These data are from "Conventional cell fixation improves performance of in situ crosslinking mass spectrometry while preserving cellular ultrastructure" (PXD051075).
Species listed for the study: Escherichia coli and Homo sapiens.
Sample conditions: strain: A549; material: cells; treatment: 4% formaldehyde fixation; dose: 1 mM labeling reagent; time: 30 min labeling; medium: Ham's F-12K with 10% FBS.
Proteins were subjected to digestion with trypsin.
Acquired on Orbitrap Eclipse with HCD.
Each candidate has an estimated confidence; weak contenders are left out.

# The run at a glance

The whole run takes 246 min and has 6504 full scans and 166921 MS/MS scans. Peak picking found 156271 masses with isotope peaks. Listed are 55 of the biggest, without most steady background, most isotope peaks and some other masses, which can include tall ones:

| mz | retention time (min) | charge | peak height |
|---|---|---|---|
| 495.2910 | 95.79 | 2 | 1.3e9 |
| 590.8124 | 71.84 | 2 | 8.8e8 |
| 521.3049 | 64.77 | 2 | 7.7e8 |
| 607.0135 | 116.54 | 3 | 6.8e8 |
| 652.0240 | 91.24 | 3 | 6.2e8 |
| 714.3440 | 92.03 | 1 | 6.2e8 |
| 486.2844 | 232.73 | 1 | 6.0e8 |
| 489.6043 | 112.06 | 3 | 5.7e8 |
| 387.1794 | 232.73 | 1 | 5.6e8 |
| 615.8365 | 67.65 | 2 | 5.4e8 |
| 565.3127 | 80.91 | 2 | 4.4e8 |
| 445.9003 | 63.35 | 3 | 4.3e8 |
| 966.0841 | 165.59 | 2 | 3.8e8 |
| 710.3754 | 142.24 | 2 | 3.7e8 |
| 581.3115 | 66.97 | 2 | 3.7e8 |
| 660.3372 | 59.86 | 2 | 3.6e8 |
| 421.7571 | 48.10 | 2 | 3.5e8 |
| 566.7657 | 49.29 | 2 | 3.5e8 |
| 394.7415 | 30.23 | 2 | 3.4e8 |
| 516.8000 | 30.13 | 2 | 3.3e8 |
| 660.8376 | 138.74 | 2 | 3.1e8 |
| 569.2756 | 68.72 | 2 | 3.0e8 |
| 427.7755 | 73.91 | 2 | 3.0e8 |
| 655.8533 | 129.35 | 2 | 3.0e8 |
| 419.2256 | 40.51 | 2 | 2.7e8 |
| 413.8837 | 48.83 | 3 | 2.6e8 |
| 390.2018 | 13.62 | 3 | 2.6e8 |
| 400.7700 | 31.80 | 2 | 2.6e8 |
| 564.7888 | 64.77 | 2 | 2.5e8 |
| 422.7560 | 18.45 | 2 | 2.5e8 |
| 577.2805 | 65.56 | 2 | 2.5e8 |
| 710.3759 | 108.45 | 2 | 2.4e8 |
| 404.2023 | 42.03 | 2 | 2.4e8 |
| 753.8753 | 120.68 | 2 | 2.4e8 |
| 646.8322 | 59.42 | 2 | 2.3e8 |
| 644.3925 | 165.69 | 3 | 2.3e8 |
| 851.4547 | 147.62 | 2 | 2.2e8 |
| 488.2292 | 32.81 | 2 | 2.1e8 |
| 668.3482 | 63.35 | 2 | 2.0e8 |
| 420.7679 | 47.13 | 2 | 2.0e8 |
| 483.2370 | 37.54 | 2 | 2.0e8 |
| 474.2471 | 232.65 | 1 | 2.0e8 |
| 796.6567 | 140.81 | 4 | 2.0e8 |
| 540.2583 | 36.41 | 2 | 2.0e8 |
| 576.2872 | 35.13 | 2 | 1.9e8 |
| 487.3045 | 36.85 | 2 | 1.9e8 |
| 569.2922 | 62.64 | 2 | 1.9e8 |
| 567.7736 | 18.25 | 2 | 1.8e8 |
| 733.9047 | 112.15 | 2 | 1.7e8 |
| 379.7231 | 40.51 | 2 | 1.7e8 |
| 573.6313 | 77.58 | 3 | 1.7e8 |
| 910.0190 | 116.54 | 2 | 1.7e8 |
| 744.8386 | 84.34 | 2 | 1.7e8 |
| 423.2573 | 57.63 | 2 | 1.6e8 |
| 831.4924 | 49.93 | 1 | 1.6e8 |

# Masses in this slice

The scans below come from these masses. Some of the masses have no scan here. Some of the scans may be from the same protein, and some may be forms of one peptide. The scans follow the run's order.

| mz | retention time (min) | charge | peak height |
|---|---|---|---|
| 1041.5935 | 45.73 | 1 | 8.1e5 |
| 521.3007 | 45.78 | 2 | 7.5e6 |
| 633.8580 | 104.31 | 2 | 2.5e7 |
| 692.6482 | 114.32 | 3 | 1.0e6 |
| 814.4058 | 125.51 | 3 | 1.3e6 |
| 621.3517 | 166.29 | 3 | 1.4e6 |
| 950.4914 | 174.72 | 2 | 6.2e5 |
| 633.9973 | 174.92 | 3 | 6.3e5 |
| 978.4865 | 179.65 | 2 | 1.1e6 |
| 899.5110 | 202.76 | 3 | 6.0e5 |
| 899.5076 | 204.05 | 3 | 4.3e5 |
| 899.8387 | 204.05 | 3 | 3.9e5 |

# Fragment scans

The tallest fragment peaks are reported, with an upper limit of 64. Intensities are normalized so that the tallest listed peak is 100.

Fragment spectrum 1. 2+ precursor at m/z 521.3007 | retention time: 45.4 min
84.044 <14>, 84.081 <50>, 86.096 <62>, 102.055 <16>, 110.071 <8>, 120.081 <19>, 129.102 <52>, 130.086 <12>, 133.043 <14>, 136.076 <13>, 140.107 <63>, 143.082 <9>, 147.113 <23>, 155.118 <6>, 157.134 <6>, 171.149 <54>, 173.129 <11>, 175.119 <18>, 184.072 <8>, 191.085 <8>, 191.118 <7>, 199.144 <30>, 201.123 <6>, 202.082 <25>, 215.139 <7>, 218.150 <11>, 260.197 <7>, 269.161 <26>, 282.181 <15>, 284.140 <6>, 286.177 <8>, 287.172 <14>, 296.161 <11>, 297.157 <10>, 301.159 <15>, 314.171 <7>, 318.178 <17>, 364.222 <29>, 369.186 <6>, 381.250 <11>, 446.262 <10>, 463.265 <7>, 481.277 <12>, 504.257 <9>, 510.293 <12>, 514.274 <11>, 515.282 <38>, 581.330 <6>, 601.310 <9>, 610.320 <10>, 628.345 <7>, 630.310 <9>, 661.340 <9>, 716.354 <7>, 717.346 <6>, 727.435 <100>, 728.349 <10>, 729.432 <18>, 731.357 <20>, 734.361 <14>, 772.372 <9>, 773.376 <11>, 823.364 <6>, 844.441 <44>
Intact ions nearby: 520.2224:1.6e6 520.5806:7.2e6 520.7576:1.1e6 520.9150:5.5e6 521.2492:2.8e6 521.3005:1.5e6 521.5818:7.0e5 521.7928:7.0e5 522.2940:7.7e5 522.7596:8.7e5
Call: GGSLPK[Propionyl]VEAK - probable
Fragment matches:
y1+ 147.113
y2+ 218.150
y4+ 446.262
y6+ 727.435
y6++ 364.222
b3+ 202.082
y1-H2O+ 129.102
y1-NH3+ 130.086
y2-NH3+ 201.123
b3-H2O+ 184.072
b4-H2O+ 297.157
internal PK[Propionyl]V 381.250
internal PK[Propionyl]VE 510.293
internal PK[Propionyl]VEA 581.330
immonium E-H2O 84.044
immonium K-NH3 84.081
immonium L/I 86.096
immonium E 102.055

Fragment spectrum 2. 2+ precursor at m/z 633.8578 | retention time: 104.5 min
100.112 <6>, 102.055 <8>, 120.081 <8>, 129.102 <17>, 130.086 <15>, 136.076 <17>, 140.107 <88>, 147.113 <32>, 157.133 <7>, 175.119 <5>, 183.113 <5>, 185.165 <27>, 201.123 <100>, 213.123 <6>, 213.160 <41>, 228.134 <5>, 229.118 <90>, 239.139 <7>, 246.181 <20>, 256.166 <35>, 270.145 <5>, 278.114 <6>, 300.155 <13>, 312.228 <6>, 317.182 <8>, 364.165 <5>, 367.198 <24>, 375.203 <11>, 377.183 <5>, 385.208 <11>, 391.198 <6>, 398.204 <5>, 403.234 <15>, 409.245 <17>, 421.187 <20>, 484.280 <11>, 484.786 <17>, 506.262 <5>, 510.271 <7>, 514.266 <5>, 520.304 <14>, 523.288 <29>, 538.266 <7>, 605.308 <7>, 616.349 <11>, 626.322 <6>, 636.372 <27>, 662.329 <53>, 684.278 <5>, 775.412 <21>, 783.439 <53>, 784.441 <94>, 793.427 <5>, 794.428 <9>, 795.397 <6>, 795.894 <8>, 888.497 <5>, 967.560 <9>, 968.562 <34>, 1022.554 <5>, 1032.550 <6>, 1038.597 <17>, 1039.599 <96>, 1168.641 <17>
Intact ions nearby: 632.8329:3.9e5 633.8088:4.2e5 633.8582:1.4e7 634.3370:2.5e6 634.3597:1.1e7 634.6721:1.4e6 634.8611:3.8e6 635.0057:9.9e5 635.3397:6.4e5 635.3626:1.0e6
Call: VEAK[Propionyl]FINYVK - probable
Fragment matches:
y1+ 147.113
y2+ 246.181
y3+ 409.245
y4+ 523.288
y5+ 636.372
y6+ 783.439
y7+ 967.560
y8+ 1038.597
b2+ 229.118
b3+ 300.155
b4+ 484.280
y1-H2O+ 129.102
y1-NH3+ 130.086
y4-NH3+ 506.262
a2+ 201.123
internal EAK[Propionyl]-H2O 367.198
internal FIN 375.203
internal NYV 377.183
internal EAK[Propionyl] 385.208
internal INY 391.198
internal AK[Propionyl]F 403.234
internal FINY 538.266
immonium E 102.055
immonium F 120.081
immonium Y 136.076

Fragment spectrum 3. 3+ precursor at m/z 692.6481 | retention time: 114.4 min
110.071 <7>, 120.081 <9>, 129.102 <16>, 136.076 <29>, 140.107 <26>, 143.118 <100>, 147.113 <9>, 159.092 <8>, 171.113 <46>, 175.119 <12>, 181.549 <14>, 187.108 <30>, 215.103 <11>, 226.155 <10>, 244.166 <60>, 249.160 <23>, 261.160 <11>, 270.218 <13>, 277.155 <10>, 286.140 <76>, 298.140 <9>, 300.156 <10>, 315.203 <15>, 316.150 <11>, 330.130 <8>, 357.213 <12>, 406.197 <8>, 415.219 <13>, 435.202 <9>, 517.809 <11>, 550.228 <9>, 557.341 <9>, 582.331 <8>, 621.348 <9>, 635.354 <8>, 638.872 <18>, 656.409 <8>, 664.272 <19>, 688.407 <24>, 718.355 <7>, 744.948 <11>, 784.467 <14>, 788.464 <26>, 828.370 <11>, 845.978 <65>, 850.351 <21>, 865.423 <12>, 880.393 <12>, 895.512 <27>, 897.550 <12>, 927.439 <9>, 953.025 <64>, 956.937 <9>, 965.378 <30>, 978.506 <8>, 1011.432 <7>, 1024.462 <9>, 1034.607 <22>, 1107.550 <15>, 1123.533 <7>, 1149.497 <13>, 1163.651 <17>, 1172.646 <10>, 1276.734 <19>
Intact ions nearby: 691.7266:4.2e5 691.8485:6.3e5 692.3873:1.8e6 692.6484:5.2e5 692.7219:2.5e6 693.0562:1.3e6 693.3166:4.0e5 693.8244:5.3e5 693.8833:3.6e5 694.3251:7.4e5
Call: YPMEHGIVK[Propionyl]DWNDMER - favoured
Fragment matches:
y1+ 175.119
y3+ 435.202
y4+ 550.228
y5+ 664.272
y6+ 850.351
y7+ 965.378
y8+ 1149.497
y15++ 956.937
b7+ 828.370
b8+ 927.439
immonium H 110.071
immonium Y 136.076
immonium W 159.092

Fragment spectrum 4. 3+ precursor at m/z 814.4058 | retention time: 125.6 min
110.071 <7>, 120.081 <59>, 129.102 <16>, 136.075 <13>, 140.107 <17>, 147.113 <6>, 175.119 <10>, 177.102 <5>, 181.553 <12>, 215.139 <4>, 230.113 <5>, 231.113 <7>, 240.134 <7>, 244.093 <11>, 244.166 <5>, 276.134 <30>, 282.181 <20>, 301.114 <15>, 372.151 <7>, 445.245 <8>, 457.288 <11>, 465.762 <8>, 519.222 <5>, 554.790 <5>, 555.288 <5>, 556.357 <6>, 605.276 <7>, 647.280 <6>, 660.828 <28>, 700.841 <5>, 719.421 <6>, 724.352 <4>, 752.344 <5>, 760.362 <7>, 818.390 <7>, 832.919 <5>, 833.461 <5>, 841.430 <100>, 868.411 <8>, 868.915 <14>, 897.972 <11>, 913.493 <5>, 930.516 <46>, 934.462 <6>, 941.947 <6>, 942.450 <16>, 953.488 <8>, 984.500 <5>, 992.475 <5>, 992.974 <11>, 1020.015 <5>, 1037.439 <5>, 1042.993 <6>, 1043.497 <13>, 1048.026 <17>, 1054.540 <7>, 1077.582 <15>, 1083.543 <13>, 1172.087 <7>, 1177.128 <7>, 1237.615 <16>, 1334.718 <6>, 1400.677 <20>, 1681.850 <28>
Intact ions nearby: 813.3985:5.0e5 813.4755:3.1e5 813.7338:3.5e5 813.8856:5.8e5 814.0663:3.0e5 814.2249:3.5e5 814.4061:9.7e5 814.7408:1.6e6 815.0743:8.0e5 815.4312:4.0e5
Call: AGFAGDQIPK[Propionyl]YC[Carbamidomethyl]FPNYVGRPK - probable
Fragment matches:
y1+ 147.113
y2+ 244.166
y4+ 457.288
y5+ 556.357
y6+ 719.421
y7+ 833.461
y8+ 930.516
y8++ 465.762
y9+ 1077.582
y10+ 1237.615
y11+ 1400.677
y11++ 700.841
y13+ 1681.850
y13++ 841.430
y14++ 897.972
y17++ 1048.026
y18++ 1083.543
b3+ 276.134
b6+ 519.222
b7+ 647.280
b8+ 760.362
b17++ 992.974
y1-H2O+ 129.102
y8-NH3+ 913.493
y13-NH3++ 832.919
y15-NH3++ 953.488
internal DQ 244.093
internal PK[Propionyl] 282.181
internal GDQ 301.114
internal AGDQ 372.151
internal PK[Propionyl]Y 445.245
internal PK[Propionyl]YC[Carbamidomethyl] 605.276
internal PK[Propionyl]YC[Carbamidomethyl]F 752.344
immonium F 120.081
immonium Y 136.075

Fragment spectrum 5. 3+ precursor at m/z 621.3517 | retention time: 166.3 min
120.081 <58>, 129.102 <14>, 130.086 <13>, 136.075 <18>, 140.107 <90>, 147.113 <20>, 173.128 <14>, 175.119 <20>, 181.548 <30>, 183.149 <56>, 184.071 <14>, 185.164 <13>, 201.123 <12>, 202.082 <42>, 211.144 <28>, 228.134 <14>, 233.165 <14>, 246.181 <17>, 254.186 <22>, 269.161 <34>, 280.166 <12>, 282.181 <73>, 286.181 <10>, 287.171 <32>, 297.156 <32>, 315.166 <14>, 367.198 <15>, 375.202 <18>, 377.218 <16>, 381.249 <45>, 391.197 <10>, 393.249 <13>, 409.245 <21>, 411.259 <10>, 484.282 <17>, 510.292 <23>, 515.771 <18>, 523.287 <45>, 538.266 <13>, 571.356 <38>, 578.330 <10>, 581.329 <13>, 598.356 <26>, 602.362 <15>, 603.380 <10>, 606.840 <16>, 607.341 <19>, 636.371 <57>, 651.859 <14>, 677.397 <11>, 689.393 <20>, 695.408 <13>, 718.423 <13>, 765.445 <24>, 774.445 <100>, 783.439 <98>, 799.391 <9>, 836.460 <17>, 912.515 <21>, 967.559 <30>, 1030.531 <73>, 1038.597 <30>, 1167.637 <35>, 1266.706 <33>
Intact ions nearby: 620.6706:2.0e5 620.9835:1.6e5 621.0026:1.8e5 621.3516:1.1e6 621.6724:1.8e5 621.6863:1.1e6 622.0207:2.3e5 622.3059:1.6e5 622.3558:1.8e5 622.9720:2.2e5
Compared with scan 2, this peptide measures about 595.33 Da heavier. Shared peaks include that scan's y1+, y2+, y3+, y4+, y5+, y6+, y7+ and y8+.
Call: GGSLPK[Propionyl]VEAK[Propionyl]FINYVK - probable
Fragment matches:
y1+ 147.113
y2+ 246.181
y3+ 409.245
y4+ 523.287
y5+ 636.371
y6+ 783.439
y7+ 967.559
y7++ 484.282
y8+ 1038.597
y9+ 1167.637
y10+ 1266.706
y12++ 774.445
b3+ 202.082
b4+ 315.166
b7+ 695.408
y1-H2O+ 129.102
y1-NH3+ 130.086
y12-H2O++ 765.445
b3-H2O+ 184.071
b4-H2O+ 297.156
b6-H2O+ 578.330
b7-H2O+ 677.397
a4+ 287.171
internal SL-CO 173.128
internal LP-CO 183.149
internal SL 201.123
internal LP 211.144
internal IN 228.134
internal PK[Propionyl]-CO 254.186
internal PK[Propionyl] 282.181
internal FIN 375.202
internal PK[Propionyl]V 381.249
internal INY 391.197
internal PK[Propionyl]VE 510.292
internal FINY 538.266
internal PK[Propionyl]VEA 581.329
immonium F 120.081
immonium Y 136.075

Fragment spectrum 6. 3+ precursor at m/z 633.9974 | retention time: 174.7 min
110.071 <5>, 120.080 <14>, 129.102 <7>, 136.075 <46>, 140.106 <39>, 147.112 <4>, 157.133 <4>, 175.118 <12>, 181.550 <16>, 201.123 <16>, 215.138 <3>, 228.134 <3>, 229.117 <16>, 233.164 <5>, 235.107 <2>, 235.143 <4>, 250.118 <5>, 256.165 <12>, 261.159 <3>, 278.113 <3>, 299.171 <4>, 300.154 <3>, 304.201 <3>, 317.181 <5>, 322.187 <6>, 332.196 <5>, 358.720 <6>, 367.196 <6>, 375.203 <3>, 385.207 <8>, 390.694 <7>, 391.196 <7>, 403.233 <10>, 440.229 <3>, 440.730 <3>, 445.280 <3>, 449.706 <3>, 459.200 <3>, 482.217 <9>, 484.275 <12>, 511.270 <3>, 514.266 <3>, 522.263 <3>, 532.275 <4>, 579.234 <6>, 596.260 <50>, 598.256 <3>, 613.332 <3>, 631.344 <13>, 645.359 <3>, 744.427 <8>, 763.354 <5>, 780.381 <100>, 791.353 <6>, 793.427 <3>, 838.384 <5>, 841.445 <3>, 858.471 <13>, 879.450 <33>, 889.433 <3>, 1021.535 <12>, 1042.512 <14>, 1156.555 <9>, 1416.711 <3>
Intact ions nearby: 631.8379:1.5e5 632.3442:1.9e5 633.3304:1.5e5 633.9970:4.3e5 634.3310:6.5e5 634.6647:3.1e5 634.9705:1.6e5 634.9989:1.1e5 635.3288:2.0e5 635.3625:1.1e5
Relative to scan 2, this peptide measures about 633.27 Da heavier. Shared peaks include that scan's b2+, b3+ and b4+. Moved by the same mass: that scan's y1+ to 780.381 (y5+ here), y2+ to 879.450 (y6+ here), y3+ to 1042.512 (y7+ here), y4+ to 1156.555 (y8+ here), y6+ to 1416.711 (y10+ here).
Call: VEAK[Propionyl]FINYVK[Propionyl]NC[Carbamidomethyl]FR - probable
Fragment matches:
y1+ 175.118
y2+ 322.187
y3+ 482.217
y4+ 596.260
y5+ 780.381
y5++ 390.694
y6+ 879.450
y6++ 440.229
y7+ 1042.512
y8+ 1156.555
y10+ 1416.711
b2+ 229.117
b3+ 300.154
b4+ 484.275
b5+ 631.344
b6+ 744.427
b7+ 858.471
b8+ 1021.535
b8++ 511.270
y4-NH3+ 579.234
y5-NH3+ 763.354
b5-H2O+ 613.332
b7-NH3+ 841.445
a2+ 201.123
internal IN 228.134
internal FI-CO 233.164
internal NY-CO 250.118
internal AK[Propionyl] 256.165
internal FI 261.159
internal NY 278.113
internal K[Propionyl]N 299.171
internal K[Propionyl]F-CO 304.201
internal K[Propionyl]F 332.196
internal EAK[Propionyl]-H2O 367.196
internal FIN 375.203
internal EAK[Propionyl] 385.207
internal INY 391.196
internal AK[Propionyl]F 403.233
internal K[Propionyl]FI 445.280
internal K[Propionyl]NC[Carbamidomethyl] 459.200
internal EAK[Propionyl]F 532.275
immonium F 120.080
immonium Y 136.075
y6++ M+1 440.730

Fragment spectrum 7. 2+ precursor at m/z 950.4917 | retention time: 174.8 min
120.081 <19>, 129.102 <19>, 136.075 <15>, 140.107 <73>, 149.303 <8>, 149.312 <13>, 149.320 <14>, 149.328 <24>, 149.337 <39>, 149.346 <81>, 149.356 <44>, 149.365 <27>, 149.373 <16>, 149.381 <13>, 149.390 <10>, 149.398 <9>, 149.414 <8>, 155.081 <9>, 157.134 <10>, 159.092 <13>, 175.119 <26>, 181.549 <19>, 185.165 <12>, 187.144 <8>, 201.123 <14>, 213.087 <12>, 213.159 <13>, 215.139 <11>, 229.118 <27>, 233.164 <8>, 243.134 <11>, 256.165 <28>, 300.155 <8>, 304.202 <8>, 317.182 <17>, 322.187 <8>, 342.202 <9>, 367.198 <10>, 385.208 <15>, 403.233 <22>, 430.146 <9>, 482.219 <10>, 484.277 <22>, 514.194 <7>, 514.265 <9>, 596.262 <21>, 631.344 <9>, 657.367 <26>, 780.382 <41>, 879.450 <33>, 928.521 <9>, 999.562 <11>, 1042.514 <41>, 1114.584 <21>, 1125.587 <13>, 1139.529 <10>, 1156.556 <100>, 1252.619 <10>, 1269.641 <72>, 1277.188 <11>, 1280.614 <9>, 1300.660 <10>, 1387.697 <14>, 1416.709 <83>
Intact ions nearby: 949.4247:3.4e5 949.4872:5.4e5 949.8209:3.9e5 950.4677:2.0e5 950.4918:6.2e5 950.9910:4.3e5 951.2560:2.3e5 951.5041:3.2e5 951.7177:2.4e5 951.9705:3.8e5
The same neutral mass as scan 6, in a different charge state and at about the same time. Shared peaks include scan 6's y2+, y3+, y4+, y5+, y6+, y7+, y8+ and y10+.
Call: VEAK[Propionyl]FINYVK[Propionyl]NC[Carbamidomethyl]FR - probable
Fragment matches:
y1+ 175.119
y2+ 322.187
y3+ 482.219
y4+ 596.262
y5+ 780.382
y6+ 879.450
y7+ 1042.514
y8+ 1156.556
y9+ 1269.641
y10+ 1416.709
b2+ 229.118
b3+ 300.155
b4+ 484.277
b5+ 631.344
y8-NH3+ 1139.529
y9-NH3+ 1252.619
a2+ 201.123
internal AK[Propionyl] 256.165
internal EAK[Propionyl]-H2O 367.198
internal EAK[Propionyl] 385.208
internal AK[Propionyl]F 403.233
immonium F 120.081
immonium Y 136.075

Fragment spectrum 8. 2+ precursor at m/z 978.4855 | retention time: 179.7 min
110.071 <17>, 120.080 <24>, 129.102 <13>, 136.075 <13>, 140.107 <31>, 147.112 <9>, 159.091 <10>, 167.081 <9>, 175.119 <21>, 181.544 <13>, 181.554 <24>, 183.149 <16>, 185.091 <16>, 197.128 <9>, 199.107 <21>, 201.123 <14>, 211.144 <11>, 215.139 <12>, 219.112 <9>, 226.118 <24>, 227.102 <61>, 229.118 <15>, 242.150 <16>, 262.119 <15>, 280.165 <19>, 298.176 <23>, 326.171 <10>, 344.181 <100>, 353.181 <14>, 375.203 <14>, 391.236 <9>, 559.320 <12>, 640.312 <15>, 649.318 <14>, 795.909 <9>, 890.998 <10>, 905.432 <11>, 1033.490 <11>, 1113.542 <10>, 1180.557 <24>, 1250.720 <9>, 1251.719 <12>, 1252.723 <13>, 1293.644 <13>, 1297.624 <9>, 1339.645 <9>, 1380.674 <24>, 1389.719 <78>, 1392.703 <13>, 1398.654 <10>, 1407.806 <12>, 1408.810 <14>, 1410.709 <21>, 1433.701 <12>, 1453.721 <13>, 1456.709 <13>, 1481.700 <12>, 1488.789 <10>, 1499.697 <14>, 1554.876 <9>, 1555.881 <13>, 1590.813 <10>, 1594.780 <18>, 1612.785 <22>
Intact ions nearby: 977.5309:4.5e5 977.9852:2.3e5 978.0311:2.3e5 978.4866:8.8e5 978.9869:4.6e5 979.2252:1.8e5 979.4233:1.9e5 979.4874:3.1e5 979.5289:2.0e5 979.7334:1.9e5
Call: MAPSIMK[Propionyl]SLMDHTIPEV - outside chance
Fragment matches:
y3+ 344.181
y12+ 1456.709
b12+ 1398.654
b13+ 1499.697
b14+ 1612.785
y2-H2O+ 229.118
y3-H2O+ 326.171
b13-H2O+ 1481.700
b14-H2O+ 1594.780
internal PSI-H2O 280.165
internal PSI 298.176
immonium H 110.071

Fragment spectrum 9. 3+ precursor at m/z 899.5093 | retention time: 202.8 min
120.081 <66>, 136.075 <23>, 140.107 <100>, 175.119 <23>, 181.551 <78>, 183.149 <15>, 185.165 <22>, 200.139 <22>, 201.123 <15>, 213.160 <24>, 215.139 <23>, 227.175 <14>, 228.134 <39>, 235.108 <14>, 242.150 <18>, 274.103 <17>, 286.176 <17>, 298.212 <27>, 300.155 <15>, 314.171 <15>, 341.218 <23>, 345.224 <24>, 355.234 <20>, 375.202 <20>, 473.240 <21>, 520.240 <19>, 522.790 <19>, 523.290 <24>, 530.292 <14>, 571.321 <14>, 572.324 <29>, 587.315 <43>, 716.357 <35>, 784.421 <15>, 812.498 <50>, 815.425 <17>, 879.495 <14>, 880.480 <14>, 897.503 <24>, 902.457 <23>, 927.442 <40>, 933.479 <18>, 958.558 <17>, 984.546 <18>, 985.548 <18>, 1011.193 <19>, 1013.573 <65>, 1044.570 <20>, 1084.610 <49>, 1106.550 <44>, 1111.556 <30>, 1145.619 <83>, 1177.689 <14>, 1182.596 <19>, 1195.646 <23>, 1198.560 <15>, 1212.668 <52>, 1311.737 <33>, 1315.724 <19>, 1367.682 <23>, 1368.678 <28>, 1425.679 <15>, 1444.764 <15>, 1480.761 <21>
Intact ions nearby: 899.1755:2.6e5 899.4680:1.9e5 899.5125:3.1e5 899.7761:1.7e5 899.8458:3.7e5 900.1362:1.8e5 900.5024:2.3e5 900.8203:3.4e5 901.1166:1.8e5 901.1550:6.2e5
Call: LK[Propionyl]SIDNGIFVQLVQANSPASLVGLR picked at isotope +1 - probable
Fragment matches:
y1+ 175.119
y3+ 345.224
y8+ 812.498
y10+ 1013.573
y11+ 1084.610
y12+ 1212.668
y13+ 1311.737
b2+ 298.212
b7+ 784.421
b8+ 897.503
b9+ 1044.570
b9++ 522.790
b10++ 572.324
y12-NH3+ 1195.646
b8-H2O+ 879.495
b8-NH3+ 880.480
internal VQL 341.218
internal FVQ 375.202
immonium F 120.081
b9++ M+1 523.290

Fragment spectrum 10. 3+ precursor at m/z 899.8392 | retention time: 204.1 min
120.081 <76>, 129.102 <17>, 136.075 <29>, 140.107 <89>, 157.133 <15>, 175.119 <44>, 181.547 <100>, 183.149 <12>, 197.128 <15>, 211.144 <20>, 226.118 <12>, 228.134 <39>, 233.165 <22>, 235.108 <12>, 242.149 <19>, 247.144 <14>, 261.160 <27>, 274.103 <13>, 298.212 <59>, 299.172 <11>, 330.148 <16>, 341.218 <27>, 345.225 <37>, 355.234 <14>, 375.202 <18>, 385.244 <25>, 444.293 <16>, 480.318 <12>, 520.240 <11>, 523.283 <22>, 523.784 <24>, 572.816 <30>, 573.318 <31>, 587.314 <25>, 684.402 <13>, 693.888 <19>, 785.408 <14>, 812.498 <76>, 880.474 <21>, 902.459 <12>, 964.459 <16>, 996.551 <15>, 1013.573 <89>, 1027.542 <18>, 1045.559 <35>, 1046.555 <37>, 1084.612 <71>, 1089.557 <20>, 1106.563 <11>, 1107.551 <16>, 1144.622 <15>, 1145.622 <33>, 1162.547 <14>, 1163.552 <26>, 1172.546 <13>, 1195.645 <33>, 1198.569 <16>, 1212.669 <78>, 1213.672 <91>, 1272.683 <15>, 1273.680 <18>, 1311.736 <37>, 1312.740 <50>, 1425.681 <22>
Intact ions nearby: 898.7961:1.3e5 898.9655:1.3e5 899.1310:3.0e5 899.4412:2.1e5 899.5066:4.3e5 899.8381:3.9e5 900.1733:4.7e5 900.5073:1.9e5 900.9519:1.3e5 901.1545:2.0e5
Call: LK[Carboxymethyl]SIDNGIFVQLVQANSPASLVGLR - favoured
Fragment matches:
y1+ 175.119
y3+ 345.225
y4+ 444.293
y8+ 812.498
y10+ 1013.573
y11+ 1084.612
y12+ 1212.669
y13+ 1311.736
b9+ 1046.555
b9++ 523.784
b10+ 1145.622
b10++ 573.318
b11+ 1273.680
b12++ 693.888
b19++ 1027.542
y10-NH3+ 996.551
y12-NH3+ 1195.645
internal VQ 228.134
internal IF-CO 233.165
internal QL 242.149
internal FV 247.144
internal IF 261.160
internal VQA 299.172
internal VQL 341.218
internal FVQ 375.202
immonium F 120.081
y12+ M+1 1213.672
y13+ M+1 1312.740

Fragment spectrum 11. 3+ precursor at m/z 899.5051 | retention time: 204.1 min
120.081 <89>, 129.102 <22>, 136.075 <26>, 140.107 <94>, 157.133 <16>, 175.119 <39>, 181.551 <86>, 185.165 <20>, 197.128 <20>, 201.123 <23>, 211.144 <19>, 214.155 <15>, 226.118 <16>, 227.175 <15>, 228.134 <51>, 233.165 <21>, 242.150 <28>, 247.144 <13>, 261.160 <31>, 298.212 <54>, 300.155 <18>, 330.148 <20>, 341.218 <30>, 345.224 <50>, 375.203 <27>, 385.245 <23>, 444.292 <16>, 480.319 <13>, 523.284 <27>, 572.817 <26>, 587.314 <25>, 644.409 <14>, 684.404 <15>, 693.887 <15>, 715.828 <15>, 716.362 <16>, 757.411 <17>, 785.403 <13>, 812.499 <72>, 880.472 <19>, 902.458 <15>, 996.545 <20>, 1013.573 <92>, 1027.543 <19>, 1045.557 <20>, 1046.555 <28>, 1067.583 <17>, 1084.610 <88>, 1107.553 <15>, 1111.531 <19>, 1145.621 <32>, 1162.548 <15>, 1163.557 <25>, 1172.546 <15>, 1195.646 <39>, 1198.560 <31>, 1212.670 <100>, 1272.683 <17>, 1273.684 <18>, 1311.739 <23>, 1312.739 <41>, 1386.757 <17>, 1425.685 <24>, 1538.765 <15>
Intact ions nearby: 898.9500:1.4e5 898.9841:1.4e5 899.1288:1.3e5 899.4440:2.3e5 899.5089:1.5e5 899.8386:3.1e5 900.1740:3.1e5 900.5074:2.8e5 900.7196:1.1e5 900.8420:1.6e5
Call: LK[Carbamidomethyl]SIDNGIFVQLVQANSPASLVGLR - uncertain; or LKSID[Carbamidomethyl]NGIFVQLVQANSPASLVGLR - outside chance; or [Carbamidomethyl]-LKSIDNGIFVQLVQANSPASLVGLR - outside chance
Fragment matches, taking the likeliest candidate:
y1+ 175.119
y3+ 345.224
y4+ 444.292
y6+ 644.409
y8+ 812.499
y10+ 1013.573
y11+ 1084.610
y12+ 1212.670
y13+ 1311.739
b9+ 1045.557
b9++ 523.284
b10++ 572.817
b11+ 1272.683
y10-NH3+ 996.545
y11-NH3+ 1067.583
y12-NH3+ 1195.646
internal SI 201.123
internal QL-CO 214.155
internal VQ 228.134
internal IF-CO 233.165
internal QL 242.150
internal FV 247.144
internal IF 261.160
internal VQL 341.218
internal FVQ 375.203
immonium F 120.081
b11+ M+1 1273.684

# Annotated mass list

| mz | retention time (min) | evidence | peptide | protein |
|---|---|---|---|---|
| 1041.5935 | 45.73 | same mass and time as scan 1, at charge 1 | GGSLPK[Propionyl]VEAK | NPM1 |
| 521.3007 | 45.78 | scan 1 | GGSLPK[Propionyl]VEAK | NPM1 |
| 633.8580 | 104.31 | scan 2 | VEAK[Propionyl]FINYVK | NPM1 |
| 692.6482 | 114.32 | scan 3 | YPMEHGIVK[Propionyl]DWNDMER (uncertain) | ACTR1A, if the peptide is right |
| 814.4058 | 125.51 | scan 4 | AGFAGDQIPK[Propionyl]YC[Carbamidomethyl]FPNYVGRPK | ACTR1A (or a close relative) |
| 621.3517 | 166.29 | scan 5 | GGSLPK[Propionyl]VEAK[Propionyl]FINYVK | NPM1 |
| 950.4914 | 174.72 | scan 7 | VEAK[Propionyl]FINYVK[Propionyl]NC[Carbamidomethyl]FR | NPM1 |
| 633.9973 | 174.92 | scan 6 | VEAK[Propionyl]FINYVK[Propionyl]NC[Carbamidomethyl]FR | NPM1 |
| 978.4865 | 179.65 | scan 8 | MAPSIMK[Propionyl]SLMDHTIPEV (only a guess) | SDCBP, if the peptide is right |
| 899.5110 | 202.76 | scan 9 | LK[Propionyl]SIDNGIFVQLVQANSPASLVGLR picked at isotope +1 | SDCBP |
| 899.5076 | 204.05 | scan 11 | LK[Carbamidomethyl]SIDNGIFVQLVQANSPASLVGLR (uncertain) | SDCBP, if the peptide is right |
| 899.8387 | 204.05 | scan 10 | LK[Carboxymethyl]SIDNGIFVQLVQANSPASLVGLR (uncertain) | SDCBP, if the peptide is right |

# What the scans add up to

- Scans 1, 2, 5, 6 and 7: 4 peptides of Nucleophosmin (NPM1, P06748). These scans cover residues 258-277 of its 294 residues.